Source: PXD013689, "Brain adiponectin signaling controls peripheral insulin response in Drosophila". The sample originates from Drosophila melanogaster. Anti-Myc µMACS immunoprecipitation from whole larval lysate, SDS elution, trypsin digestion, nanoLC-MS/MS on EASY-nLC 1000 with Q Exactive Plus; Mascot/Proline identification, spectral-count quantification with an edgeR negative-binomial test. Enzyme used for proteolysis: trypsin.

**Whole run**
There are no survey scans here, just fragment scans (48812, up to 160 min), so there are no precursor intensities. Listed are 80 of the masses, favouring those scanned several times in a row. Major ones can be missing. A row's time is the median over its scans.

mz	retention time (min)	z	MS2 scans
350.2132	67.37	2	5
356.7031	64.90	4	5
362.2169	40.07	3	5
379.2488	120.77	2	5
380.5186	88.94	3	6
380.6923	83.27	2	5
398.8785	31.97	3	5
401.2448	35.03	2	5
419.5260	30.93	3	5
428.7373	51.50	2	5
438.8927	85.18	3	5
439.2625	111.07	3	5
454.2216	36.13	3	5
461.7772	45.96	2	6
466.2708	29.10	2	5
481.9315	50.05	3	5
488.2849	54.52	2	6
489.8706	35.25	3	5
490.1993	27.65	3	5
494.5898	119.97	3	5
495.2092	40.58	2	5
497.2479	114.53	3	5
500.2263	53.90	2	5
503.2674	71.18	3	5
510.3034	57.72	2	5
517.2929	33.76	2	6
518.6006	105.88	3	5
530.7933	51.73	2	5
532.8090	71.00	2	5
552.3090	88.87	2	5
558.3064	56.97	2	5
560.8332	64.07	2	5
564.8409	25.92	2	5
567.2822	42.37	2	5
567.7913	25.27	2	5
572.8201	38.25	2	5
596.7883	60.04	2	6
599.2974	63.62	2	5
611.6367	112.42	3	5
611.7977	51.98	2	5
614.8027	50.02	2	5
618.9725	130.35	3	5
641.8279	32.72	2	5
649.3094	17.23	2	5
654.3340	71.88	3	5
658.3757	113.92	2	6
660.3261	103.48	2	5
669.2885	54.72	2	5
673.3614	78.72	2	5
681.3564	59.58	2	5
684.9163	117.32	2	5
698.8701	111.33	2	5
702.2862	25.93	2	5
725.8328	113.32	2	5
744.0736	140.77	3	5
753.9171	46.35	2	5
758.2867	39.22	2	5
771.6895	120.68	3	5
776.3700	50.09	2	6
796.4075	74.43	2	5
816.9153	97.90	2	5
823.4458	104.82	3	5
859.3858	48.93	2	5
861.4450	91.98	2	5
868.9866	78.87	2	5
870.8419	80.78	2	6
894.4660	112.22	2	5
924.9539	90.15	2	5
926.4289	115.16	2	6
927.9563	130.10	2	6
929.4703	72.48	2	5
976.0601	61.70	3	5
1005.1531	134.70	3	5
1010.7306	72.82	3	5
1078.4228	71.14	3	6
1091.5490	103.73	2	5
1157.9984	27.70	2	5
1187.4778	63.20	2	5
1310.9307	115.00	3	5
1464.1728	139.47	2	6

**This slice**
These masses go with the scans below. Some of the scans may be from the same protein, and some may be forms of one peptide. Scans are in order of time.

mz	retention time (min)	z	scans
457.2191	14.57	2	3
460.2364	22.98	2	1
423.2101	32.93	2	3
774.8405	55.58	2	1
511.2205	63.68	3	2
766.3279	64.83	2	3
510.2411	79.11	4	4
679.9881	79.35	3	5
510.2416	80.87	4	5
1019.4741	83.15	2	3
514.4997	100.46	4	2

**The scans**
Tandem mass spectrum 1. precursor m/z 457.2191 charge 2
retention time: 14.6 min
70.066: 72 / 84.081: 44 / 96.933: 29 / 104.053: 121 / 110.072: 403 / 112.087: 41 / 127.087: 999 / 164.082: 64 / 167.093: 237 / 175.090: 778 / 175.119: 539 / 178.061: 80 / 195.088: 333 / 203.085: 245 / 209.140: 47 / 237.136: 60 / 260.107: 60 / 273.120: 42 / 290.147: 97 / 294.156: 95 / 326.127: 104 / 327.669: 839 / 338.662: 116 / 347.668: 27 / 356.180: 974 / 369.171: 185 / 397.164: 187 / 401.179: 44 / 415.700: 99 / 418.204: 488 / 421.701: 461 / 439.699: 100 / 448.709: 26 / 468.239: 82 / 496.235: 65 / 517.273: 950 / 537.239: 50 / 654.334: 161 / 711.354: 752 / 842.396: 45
Assigned peaks:
- 175.119: y(1)
- 290.147: y(2)
- 418.204: y(3)
- 517.273: y(4)
- 654.334: y(5)
- 327.669: y(5)^2
- 711.354: y(6)
- 356.180: y(6)^2
- 842.396: y(7)
- 421.701: y(7)^2
- 203.085: b(2)
- 260.107: b(3)
- 397.164: b(4)
- 496.235: b(5)
- 273.120: y(2)-17
- 401.179: y(3)-17
- 347.668: y(6)-17^2
- 175.090: a(2)
- 369.171: a(4)
- 468.239: a(5)
- 448.709: precursor-17^2
- 167.093: int GH-28
- 195.088: int GH
- 209.140: int HV-28
- 237.136: int HV
- 294.156: int GHV
- 326.127: int MGH
- 104.053: imm. M
- 110.072: imm. H
- 112.087: imm. R-17
Peptide call: AMGHVQDR (prob. 99%)
Source protein: Protein smoothened (smo, P91682)

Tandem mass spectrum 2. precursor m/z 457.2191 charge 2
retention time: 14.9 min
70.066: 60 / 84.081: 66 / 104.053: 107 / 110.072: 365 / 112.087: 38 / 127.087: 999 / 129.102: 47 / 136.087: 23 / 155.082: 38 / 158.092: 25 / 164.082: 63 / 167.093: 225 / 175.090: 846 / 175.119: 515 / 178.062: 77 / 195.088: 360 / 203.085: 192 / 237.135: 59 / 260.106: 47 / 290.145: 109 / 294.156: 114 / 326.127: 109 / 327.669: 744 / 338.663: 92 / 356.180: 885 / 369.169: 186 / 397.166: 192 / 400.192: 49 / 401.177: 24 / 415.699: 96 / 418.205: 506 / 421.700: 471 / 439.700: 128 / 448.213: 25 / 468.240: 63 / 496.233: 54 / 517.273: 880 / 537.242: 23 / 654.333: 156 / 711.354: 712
Same precursor as scan 1 and at about the same time. The peaks in common include that scan's y(2), y(3), y(4), y(5), y(5)^2, y(6), y(6)^2 and y(7)^2.
Assigned peaks:
- 175.119: y(1)
- 290.145: y(2)
- 418.205: y(3)
- 517.273: y(4)
- 654.333: y(5)
- 327.669: y(5)^2
- 711.354: y(6)
- 356.180: y(6)^2
- 421.700: y(7)^2
- 203.085: b(2)
- 260.106: b(3)
- 397.166: b(4)
- 496.233: b(5)
- 158.092: y(1)-17
- 400.192: y(3)-18
- 401.177: y(3)-17
- 175.090: a(2)
- 369.169: a(4)
- 468.240: a(5)
- 448.213: precursor-18^2
- 167.093: int GH-28
- 195.088: int GH
- 237.135: int HV
- 294.156: int GHV
- 326.127: int MGH
- 104.053: imm. M
- 110.072: imm. H
- 112.087: imm. R-17
Peptide call: AMGHVQDR (prob. 99%)
Source protein: Protein smoothened (smo, P91682)

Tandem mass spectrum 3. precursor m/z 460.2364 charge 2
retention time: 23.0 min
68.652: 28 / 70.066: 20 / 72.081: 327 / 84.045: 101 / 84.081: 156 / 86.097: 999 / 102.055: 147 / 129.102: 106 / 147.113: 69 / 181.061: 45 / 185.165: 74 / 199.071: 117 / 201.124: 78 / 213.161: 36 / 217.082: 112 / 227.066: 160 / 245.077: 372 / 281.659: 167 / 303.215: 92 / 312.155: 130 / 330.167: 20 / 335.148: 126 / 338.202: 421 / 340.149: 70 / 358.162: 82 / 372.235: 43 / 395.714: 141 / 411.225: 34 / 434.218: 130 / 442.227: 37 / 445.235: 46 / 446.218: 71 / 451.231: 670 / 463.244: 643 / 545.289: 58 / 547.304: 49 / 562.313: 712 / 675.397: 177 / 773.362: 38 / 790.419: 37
Assigned peaks:
- 147.113: y(1)
- 303.215: y(2)
- 463.244: y(3)
- 562.313: y(4)
- 281.659: y(4)^2
- 675.397: y(5)
- 338.202: y(5)^2
- 790.419: y(6)
- 395.714: y(6)^2
- 245.077: b(2)
- 358.162: b(3)
- 773.362: b(6)
- 129.102: y(1)-18
- 445.235: y(3)-18
- 446.218: y(3)-17
- 545.289: y(4)-17
- 227.066: b(2)-18
- 340.149: b(3)-18
- 102.055: a(1)
- 217.082: a(2)
- 330.167: a(3)
- 451.231: precursor-18^2
- 185.165: int IV-28
- 213.161: int IV
- 72.081: imm. V
- 84.045: imm. E-18
- 84.081: imm. K-17
- 86.097: imm. L/I
Peptide call: EDIVC(+57.02)RK (prob. 99%)
Source protein: Protein smoothened (smo, P91682)

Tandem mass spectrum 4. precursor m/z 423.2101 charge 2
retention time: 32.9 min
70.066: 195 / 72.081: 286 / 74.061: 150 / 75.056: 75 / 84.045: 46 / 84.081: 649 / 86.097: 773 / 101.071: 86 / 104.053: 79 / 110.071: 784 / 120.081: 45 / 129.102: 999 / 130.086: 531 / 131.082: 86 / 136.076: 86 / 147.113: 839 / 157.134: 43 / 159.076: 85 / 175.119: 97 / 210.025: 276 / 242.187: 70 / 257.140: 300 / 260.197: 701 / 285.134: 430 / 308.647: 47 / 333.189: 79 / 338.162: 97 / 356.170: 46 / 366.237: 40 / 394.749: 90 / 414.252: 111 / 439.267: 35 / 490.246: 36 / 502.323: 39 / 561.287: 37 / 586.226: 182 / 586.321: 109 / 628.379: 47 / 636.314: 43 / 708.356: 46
Assigned peaks:
- 147.113: y(1)
- 260.197: y(2)
- 490.246: y(4)
- 561.287: y(5)
- 708.356: y(6)
- 285.134: b(2)
- 356.170: b(3)
- 586.226: b(5)
- 129.102: y(1)-18
- 130.086: y(1)-17
- 242.187: y(2)-18
- 338.162: b(3)-18
- 257.140: a(2)
- 84.081: imm. K-17
- 86.097: imm. L/I
- 110.071: imm. H
- 120.081: imm. F
Peptide call: HFAN(+0.98)DIK (prob. 95%)
Source protein: Protein smoothened (smo, P91682)

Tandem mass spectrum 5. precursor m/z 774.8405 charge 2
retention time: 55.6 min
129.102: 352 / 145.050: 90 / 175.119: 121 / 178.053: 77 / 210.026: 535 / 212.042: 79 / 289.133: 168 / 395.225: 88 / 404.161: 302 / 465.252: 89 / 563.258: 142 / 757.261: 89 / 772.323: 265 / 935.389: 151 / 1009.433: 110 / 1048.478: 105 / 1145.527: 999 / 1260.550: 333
Assigned peaks:
- 175.119: y(1)
- 772.323: y(6)
- 935.389: y(7)
- 1048.478: y(8)
- 1145.527: y(9)
- 1260.550: y(10)
- 289.133: b(2)
- 404.161: b(3)
Peptide call: C(+57.02)KDPLYTDDEHR (prob. 99%)
Source protein: Protein smoothened (smo, P91682)

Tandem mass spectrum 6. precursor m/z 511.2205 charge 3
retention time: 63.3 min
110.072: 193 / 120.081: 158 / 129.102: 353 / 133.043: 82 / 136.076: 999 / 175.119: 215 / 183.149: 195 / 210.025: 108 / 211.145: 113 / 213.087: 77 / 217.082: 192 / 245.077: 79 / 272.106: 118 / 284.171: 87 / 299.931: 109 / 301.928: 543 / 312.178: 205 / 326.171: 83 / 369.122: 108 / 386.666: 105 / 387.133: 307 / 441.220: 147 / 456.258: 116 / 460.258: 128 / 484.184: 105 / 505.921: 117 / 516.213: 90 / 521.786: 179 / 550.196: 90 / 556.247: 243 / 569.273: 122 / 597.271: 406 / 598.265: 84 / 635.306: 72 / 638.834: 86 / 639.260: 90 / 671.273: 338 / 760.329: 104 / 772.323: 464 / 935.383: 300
Compared with scan 5, the neutral mass is about 17.03 Da lighter. Recurring here: scan 5's y(1), y(6) and y(7). Shifted by that mass: that scan's b(2) to 272.106, b(3) to 387.133.
Assigned peaks:
- 175.119: y(1)
- 312.178: y(2)
- 441.220: y(3)
- 556.247: y(4)
- 671.273: y(5)
- 772.323: y(6)
- 386.666: y(6)^2
- 935.383: y(7)
- 272.106: b(2)
- 387.133: b(3)
- 484.184: b(4)
- 597.271: b(5)
- 760.329: b(6)
- 369.122: b(3)-18
- 569.273: a(5)
- 183.149: int PL-28
- 211.145: int PL
- 213.087: int DP
- 217.082: int TD
- 245.077: int DE
- 326.171: int DPL
- 110.072: imm. H
- 136.076: imm. Y
Peptide call: C(+39.99)KDPLYTDDEHR (prob. 75%)
Source protein: Protein smoothened (smo, P91682), if the peptide is right

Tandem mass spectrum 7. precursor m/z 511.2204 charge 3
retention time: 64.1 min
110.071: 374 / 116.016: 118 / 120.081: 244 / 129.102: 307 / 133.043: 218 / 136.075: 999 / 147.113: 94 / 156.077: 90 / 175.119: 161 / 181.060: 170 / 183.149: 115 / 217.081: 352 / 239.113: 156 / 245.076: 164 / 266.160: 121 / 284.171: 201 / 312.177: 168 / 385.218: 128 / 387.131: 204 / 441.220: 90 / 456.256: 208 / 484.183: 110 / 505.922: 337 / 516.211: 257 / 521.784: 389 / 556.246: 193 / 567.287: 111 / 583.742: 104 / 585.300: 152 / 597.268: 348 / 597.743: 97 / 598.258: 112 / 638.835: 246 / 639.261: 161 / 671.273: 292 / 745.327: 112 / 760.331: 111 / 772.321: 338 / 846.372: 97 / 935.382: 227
Compared with scan 5, this peptide measures about 17.03 Da lighter. Shared peaks include scan 5's y(1), y(6) and y(7). Shifted by that mass: scan 5's b(3) to 387.131.
Assigned peaks:
- 175.119: y(1)
- 312.177: y(2)
- 441.220: y(3)
- 556.246: y(4)
- 671.273: y(5)
- 772.321: y(6)
- 935.382: y(7)
- 387.131: b(3)
- 484.183: b(4)
- 597.268: b(5)
- 760.331: b(6)
- 116.016: a(1)
- 217.081: int TD
- 245.076: int DE
- 110.071: imm. H
- 136.075: imm. Y
Peptide call: C(+39.99)KDPLYTDDEHR (prob. 70%)
Source protein: Protein smoothened (smo, P91682), if the peptide is right

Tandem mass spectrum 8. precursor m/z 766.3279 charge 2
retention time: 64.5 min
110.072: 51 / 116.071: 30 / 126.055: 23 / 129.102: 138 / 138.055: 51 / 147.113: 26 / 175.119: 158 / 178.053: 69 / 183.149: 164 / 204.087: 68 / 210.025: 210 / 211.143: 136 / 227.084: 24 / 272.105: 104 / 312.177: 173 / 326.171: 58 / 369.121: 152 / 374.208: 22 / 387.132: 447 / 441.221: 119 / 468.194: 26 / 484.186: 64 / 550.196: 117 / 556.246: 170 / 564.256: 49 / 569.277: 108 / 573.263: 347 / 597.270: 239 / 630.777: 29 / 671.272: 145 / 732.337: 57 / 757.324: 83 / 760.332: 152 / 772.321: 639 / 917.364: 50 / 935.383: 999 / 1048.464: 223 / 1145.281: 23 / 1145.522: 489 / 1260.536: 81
Against scan 5, the neutral mass is about 17.03 Da lighter. The peaks in common include that scan's y(1), y(6), y(7), y(8), y(9) and y(10). Moved by the same mass: scan 5's b(2) to 272.105, b(3) to 387.132.
Assigned peaks:
- 175.119: y(1)
- 312.177: y(2)
- 441.221: y(3)
- 556.246: y(4)
- 671.272: y(5)
- 772.321: y(6)
- 935.383: y(7)
- 468.194: y(7)^2
- 1048.464: y(8)
- 1145.522: y(9)
- 573.263: y(9)^2
- 1260.536: y(10)
- 630.777: y(10)^2
- 272.105: b(2)
- 387.132: b(3)
- 484.186: b(4)
- 597.270: b(5)
- 760.332: b(6)
- 564.256: y(9)-18^2
- 369.121: b(3)-18
- 569.277: a(5)
- 732.337: a(6)
- 757.324: precursor-18^2
- 183.149: int PL-28
- 211.143: int PL
- 326.171: int DPL
- 374.208: int PLY
- 110.072: imm. H
Peptide call: C(+39.99)KDPLYTDDEHR (prob. 75%)
Source protein: Protein smoothened (smo, P91682), if the peptide is right

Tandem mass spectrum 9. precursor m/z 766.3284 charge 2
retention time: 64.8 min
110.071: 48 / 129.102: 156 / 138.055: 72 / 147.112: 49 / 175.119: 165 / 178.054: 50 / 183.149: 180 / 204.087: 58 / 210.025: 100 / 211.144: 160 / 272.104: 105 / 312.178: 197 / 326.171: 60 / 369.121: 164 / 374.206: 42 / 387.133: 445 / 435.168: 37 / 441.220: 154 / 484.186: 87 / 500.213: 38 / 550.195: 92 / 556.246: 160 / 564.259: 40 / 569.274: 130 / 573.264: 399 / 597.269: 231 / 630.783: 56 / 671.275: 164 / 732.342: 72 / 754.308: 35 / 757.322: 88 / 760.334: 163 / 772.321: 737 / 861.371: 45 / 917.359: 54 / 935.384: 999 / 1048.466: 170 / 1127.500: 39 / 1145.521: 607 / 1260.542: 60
Relative to scan 5, this peptide measures about 17.02 Da lighter. Recurring here: scan 5's y(1), y(6), y(7), y(8), y(9) and y(10). Moved by the same mass: scan 5's b(2) to 272.104, b(3) to 387.133.
Assigned peaks:
- 175.119: y(1)
- 312.178: y(2)
- 441.220: y(3)
- 556.246: y(4)
- 671.275: y(5)
- 772.321: y(6)
- 935.384: y(7)
- 1048.466: y(8)
- 1145.521: y(9)
- 573.264: y(9)^2
- 1260.542: y(10)
- 630.783: y(10)^2
- 272.104: b(2)
- 387.133: b(3)
- 484.186: b(4)
- 597.269: b(5)
- 760.334: b(6)
- 754.308: y(6)-18
- 1127.500: y(9)-18
- 564.259: y(9)-18^2
- 369.121: b(3)-18
- 569.274: a(5)
- 732.342: a(6)
- 757.322: precursor-18^2
- 183.149: int PL-28
- 211.144: int PL
- 326.171: int DPL
- 374.206: int PLY
- 110.071: imm. H
Peptide call: C(+39.99)KDPLYTDDEHR (prob. 75%)
Source protein: Protein smoothened (smo, P91682), if the peptide is right

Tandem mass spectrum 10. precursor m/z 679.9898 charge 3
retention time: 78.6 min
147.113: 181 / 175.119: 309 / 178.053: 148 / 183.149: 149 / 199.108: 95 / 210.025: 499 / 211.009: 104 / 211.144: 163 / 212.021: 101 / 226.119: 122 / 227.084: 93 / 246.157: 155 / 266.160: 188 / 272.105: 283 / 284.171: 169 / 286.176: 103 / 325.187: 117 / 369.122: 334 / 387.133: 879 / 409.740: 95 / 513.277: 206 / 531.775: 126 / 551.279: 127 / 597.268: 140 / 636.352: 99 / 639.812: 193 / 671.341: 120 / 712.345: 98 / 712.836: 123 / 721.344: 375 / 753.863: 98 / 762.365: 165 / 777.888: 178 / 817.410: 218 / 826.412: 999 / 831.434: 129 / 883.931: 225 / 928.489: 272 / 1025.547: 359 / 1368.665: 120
Assigned peaks:
- 147.113: y(1)
- 284.171: y(2)
- 409.740: y(6)^2
- 531.775: y(8)^2
- 639.812: y(10)^2
- 721.344: y(11)^2
- 777.888: y(12)^2
- 826.412: y(13)^2
- 551.279: y(13)^3
- 883.931: y(14)^2
- 272.105: b(2)
- 387.133: b(3)
- 597.268: b(5)
- 266.160: y(2)-18
- 712.345: y(11)-18^2
- 712.836: y(11)-17^2
- 817.410: y(13)-18^2
- 369.122: b(3)-18
- 183.149: int PL-28
- 211.144: int PL
Peptide call: C(+39.99)KDPLYTDDEHRQIHK (prob. 75%)
Source protein: Protein smoothened (smo, P91682), if the peptide is right

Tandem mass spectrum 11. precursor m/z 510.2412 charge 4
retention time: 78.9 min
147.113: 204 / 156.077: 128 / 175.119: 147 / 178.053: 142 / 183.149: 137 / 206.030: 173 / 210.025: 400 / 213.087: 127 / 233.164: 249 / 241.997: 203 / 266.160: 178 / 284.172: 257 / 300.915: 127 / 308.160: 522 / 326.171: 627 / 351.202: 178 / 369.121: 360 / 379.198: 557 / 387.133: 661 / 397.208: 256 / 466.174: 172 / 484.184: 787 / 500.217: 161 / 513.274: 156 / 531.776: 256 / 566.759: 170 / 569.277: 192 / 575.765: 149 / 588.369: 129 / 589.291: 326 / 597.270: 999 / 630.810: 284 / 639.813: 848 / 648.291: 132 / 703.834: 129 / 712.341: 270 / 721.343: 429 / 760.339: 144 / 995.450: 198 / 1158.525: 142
Assigned peaks:
- 147.113: y(1)
- 284.172: y(2)
- 531.776: y(8)^2
- 589.291: y(9)^2
- 639.813: y(10)^2
- 721.343: y(11)^2
- 387.133: b(3)
- 484.184: b(4)
- 597.270: b(5)
- 760.339: b(6)
- 266.160: y(2)-18
- 630.810: y(10)-18^2
- 712.341: y(11)-18^2
- 369.121: b(3)-18
- 466.174: b(4)-18
- 569.277: a(5)
- 213.087: int DP
- 326.171: int DPL
Peptide call: C(+39.99)KDPLYTDDEHRQIHK (prob. 70%)
Source protein: Protein smoothened (smo, P91682), if the peptide is right

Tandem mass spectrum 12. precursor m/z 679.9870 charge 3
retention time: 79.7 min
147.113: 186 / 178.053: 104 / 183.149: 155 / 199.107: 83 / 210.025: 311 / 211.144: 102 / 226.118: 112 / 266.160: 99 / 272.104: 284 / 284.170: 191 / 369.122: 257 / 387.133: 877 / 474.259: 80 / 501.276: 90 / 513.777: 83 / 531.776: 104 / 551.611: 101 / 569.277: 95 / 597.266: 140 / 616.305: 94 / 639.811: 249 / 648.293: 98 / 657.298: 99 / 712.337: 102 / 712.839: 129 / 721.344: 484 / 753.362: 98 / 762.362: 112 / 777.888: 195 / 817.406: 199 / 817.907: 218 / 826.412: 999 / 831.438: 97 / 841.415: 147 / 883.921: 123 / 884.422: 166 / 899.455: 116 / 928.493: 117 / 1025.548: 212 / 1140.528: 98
Assigned peaks:
- 147.113: y(1)
- 284.170: y(2)
- 474.259: y(7)^2
- 531.776: y(8)^2
- 639.811: y(10)^2
- 721.344: y(11)^2
- 777.888: y(12)^2
- 826.412: y(13)^2
- 883.921: y(14)^2
- 272.104: b(2)
- 387.133: b(3)
- 597.266: b(5)
- 266.160: y(2)-18
- 712.337: y(11)-18^2
- 712.839: y(11)-17^2
- 817.406: y(13)-18^2
- 817.907: y(13)-17^2
- 369.122: b(3)-18
- 569.277: a(5)
- 183.149: int PL-28
- 211.144: int PL
- 884.422: y(14)^2 isotope
Peptide call: C(+39.99)KDPLYTDDEHRQIHK (prob. 75%)
Source protein: Protein smoothened (smo, P91682), if the peptide is right

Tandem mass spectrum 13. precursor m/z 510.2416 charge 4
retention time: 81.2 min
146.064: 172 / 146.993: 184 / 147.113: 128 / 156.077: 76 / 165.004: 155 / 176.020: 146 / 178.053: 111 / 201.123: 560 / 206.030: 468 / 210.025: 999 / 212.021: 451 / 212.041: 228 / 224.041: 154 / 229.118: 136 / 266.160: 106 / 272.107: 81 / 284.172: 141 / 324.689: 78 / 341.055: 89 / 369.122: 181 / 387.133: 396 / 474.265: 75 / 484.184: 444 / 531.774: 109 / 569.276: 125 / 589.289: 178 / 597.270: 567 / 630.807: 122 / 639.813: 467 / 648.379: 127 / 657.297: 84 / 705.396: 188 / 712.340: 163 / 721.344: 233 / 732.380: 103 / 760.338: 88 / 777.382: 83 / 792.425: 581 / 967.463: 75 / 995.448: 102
Assigned peaks:
- 147.113: y(1)
- 284.172: y(2)
- 474.265: y(7)^2
- 531.774: y(8)^2
- 589.289: y(9)^2
- 639.813: y(10)^2
- 721.344: y(11)^2
- 272.107: b(2)
- 387.133: b(3)
- 484.184: b(4)
- 597.270: b(5)
- 760.338: b(6)
- 266.160: y(2)-18
- 630.807: y(10)-18^2
- 712.340: y(11)-18^2
- 369.122: b(3)-18
- 569.276: a(5)
Peptide call: C(+39.99)KDPLYTDDEHRQIHK (prob. 75%)
Source protein: Protein smoothened (smo, P91682), if the peptide is right

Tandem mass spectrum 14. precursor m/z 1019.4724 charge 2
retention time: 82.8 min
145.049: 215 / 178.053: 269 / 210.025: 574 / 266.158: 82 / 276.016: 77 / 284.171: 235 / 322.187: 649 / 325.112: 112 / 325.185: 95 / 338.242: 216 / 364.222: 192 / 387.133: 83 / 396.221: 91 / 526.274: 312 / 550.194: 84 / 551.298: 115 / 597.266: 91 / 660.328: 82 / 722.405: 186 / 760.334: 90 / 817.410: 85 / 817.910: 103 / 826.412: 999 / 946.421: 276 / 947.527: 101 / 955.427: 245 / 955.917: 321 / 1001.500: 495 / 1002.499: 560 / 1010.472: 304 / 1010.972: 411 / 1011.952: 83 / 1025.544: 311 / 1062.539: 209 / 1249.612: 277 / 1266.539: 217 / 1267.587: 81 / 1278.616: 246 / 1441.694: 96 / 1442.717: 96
Assigned peaks:
- 284.171: y(2)
- 947.527: y(7)
- 1062.539: y(8)
- 1278.616: y(10)
- 1441.694: y(11)
- 826.412: y(13)^2
- 387.133: b(3)
- 597.266: b(5)
- 760.334: b(6)
- 946.421: b(15)^2
- 266.158: y(2)-18
- 817.410: y(13)-18^2
- 817.910: y(13)-17^2
- 1010.472: precursor-18^2
- 1010.972: precursor-17^2
Peptide call: C(+39.99)KDPLYTDDEHRQIHK (prob. 40%)
Source protein: Protein smoothened (smo, P91682), if the peptide is right

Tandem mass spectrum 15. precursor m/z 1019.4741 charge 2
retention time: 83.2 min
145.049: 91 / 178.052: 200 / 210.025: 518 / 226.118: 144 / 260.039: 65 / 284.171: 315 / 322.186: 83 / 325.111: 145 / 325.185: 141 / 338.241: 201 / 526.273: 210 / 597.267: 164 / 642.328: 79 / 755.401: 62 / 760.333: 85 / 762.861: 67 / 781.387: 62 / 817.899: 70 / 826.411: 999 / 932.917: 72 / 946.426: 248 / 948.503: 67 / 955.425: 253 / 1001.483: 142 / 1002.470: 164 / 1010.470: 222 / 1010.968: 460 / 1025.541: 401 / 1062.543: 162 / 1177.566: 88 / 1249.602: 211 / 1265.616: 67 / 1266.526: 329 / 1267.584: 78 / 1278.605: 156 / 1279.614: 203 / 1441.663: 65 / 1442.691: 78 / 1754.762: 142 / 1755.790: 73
Assigned peaks:
- 284.171: y(2)
- 1062.543: y(8)
- 1177.566: y(9)
- 1278.605: y(10)
- 1441.663: y(11)
- 826.411: y(13)^2
- 597.267: b(5)
- 760.333: b(6)
- 1754.762: b(14)
- 946.426: b(15)^2
- 817.899: y(13)-17^2
- 1010.470: precursor-18^2
- 1010.968: precursor-17^2
- 1279.614: y(10) isotope
Peptide call: C(+39.99)KDPLYTDDEHRQIHK (prob. 40%)
Source protein: Protein smoothened (smo, P91682), if the peptide is right

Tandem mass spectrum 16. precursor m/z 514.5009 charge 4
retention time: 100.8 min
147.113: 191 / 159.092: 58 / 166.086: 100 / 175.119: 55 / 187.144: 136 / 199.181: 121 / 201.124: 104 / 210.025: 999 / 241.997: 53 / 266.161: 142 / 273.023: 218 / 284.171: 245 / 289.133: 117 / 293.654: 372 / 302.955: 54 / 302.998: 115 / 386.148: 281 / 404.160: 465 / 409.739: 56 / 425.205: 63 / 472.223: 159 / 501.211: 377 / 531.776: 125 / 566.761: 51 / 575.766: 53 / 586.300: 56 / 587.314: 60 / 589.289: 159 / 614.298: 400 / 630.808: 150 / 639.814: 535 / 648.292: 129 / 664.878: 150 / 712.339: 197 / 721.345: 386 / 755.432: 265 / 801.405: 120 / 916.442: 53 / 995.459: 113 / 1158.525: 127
Assigned peaks:
- 147.113: y(1)
- 284.171: y(2)
- 409.739: y(6)^2
- 531.776: y(8)^2
- 589.289: y(9)^2
- 639.814: y(10)^2
- 721.345: y(11)^2
- 289.133: b(2)
- 404.160: b(3)
- 501.211: b(4)
- 614.298: b(5)
- 266.161: y(2)-18
- 630.808: y(10)-18^2
- 712.339: y(11)-18^2
- 386.148: b(3)-18
- 586.300: a(5)
Peptide call: C(+57.02)KDPLYTDDEHRQIHK (prob. 99%)
Source protein: Protein smoothened (smo, P91682)

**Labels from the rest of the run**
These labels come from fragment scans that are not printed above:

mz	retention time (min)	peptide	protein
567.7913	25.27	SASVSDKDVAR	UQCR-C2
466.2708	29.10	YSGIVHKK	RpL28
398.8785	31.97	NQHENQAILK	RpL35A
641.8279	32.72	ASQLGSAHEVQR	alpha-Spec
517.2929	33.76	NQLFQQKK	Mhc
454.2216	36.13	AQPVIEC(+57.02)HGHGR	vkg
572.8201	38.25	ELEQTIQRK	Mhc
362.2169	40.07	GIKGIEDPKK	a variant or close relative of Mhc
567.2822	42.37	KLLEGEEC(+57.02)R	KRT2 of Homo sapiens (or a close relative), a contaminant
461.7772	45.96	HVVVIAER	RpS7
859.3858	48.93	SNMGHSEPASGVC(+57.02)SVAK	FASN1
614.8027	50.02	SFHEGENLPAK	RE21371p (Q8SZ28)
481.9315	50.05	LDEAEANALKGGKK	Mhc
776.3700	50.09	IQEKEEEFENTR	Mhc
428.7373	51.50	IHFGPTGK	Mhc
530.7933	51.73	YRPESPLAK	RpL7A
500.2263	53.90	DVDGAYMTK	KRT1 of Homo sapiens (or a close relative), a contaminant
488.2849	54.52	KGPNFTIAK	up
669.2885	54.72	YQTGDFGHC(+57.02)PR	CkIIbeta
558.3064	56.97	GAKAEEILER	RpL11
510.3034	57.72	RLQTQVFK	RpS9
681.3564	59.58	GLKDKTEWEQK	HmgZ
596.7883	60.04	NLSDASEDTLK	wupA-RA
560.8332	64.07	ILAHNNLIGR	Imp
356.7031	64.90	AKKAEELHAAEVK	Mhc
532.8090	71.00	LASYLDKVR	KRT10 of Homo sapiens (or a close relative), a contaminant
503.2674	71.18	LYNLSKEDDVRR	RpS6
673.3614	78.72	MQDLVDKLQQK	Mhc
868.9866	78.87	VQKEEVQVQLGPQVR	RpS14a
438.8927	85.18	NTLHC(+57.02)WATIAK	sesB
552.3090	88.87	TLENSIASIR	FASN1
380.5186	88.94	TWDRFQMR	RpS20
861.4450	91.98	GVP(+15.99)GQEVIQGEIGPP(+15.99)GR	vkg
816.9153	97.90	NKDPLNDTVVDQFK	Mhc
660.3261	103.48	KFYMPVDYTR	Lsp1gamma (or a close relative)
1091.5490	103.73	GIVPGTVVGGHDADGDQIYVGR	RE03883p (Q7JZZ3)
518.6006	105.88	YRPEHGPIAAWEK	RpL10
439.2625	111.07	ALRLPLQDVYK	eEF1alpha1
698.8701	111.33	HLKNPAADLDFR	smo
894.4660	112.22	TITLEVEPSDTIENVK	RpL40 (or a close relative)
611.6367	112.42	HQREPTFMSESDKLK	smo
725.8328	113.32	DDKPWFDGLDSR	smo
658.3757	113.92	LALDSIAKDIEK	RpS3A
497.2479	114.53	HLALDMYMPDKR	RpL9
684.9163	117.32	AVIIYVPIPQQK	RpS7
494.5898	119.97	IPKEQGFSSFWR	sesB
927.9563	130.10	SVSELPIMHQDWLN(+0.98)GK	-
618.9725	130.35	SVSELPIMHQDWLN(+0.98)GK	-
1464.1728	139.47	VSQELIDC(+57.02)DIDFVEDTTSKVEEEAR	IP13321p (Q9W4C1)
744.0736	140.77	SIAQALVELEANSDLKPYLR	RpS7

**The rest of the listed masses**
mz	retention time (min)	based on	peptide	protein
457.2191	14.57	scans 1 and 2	AMGHVQDR	smo
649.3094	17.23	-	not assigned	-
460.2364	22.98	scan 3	EDIVC(+57.02)RK	smo
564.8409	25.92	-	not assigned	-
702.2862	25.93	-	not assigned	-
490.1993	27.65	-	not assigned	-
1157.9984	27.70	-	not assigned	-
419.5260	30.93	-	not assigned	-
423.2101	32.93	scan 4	HFAN(+0.98)DIK	smo
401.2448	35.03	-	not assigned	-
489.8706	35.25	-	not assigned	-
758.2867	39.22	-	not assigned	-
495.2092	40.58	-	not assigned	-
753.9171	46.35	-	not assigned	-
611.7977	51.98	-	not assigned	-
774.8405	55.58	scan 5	C(+57.02)KDPLYTDDEHR	smo
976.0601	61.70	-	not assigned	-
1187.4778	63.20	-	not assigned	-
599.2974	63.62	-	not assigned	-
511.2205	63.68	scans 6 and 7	C(+39.99)KDPLYTDDEHR (uncertain)	smo, if the peptide is right
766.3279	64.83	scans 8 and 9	C(+39.99)KDPLYTDDEHR (uncertain)	smo, if the peptide is right
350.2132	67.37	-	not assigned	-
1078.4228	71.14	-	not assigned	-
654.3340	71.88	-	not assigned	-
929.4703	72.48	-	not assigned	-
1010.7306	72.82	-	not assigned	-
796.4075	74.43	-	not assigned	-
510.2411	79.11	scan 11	C(+39.99)KDPLYTDDEHRQIHK (uncertain)	smo, if the peptide is right
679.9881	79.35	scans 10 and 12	C(+39.99)KDPLYTDDEHRQIHK (uncertain)	smo, if the peptide is right
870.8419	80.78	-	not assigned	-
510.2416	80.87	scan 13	C(+39.99)KDPLYTDDEHRQIHK (uncertain)	smo, if the peptide is right
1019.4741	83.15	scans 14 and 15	C(+39.99)KDPLYTDDEHRQIHK (only a guess)	smo, if the peptide is right
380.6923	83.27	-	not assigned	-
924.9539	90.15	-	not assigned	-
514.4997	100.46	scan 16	C(+57.02)KDPLYTDDEHRQIHK	smo
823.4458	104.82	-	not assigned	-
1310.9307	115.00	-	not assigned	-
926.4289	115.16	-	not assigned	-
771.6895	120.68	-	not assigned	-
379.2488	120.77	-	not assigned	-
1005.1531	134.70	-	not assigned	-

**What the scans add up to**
- Scans 1, 2, 3, 4, 5 and 16: 5 peptides of Protein smoothened (smo, P91682). These scans cover residues 242-257, 316-322, 368-375 and 454-460 of its 1036 residues. Scans 6, 7, 8, 9, 10, 11, 12, 13, 14 and 15 may belong here too.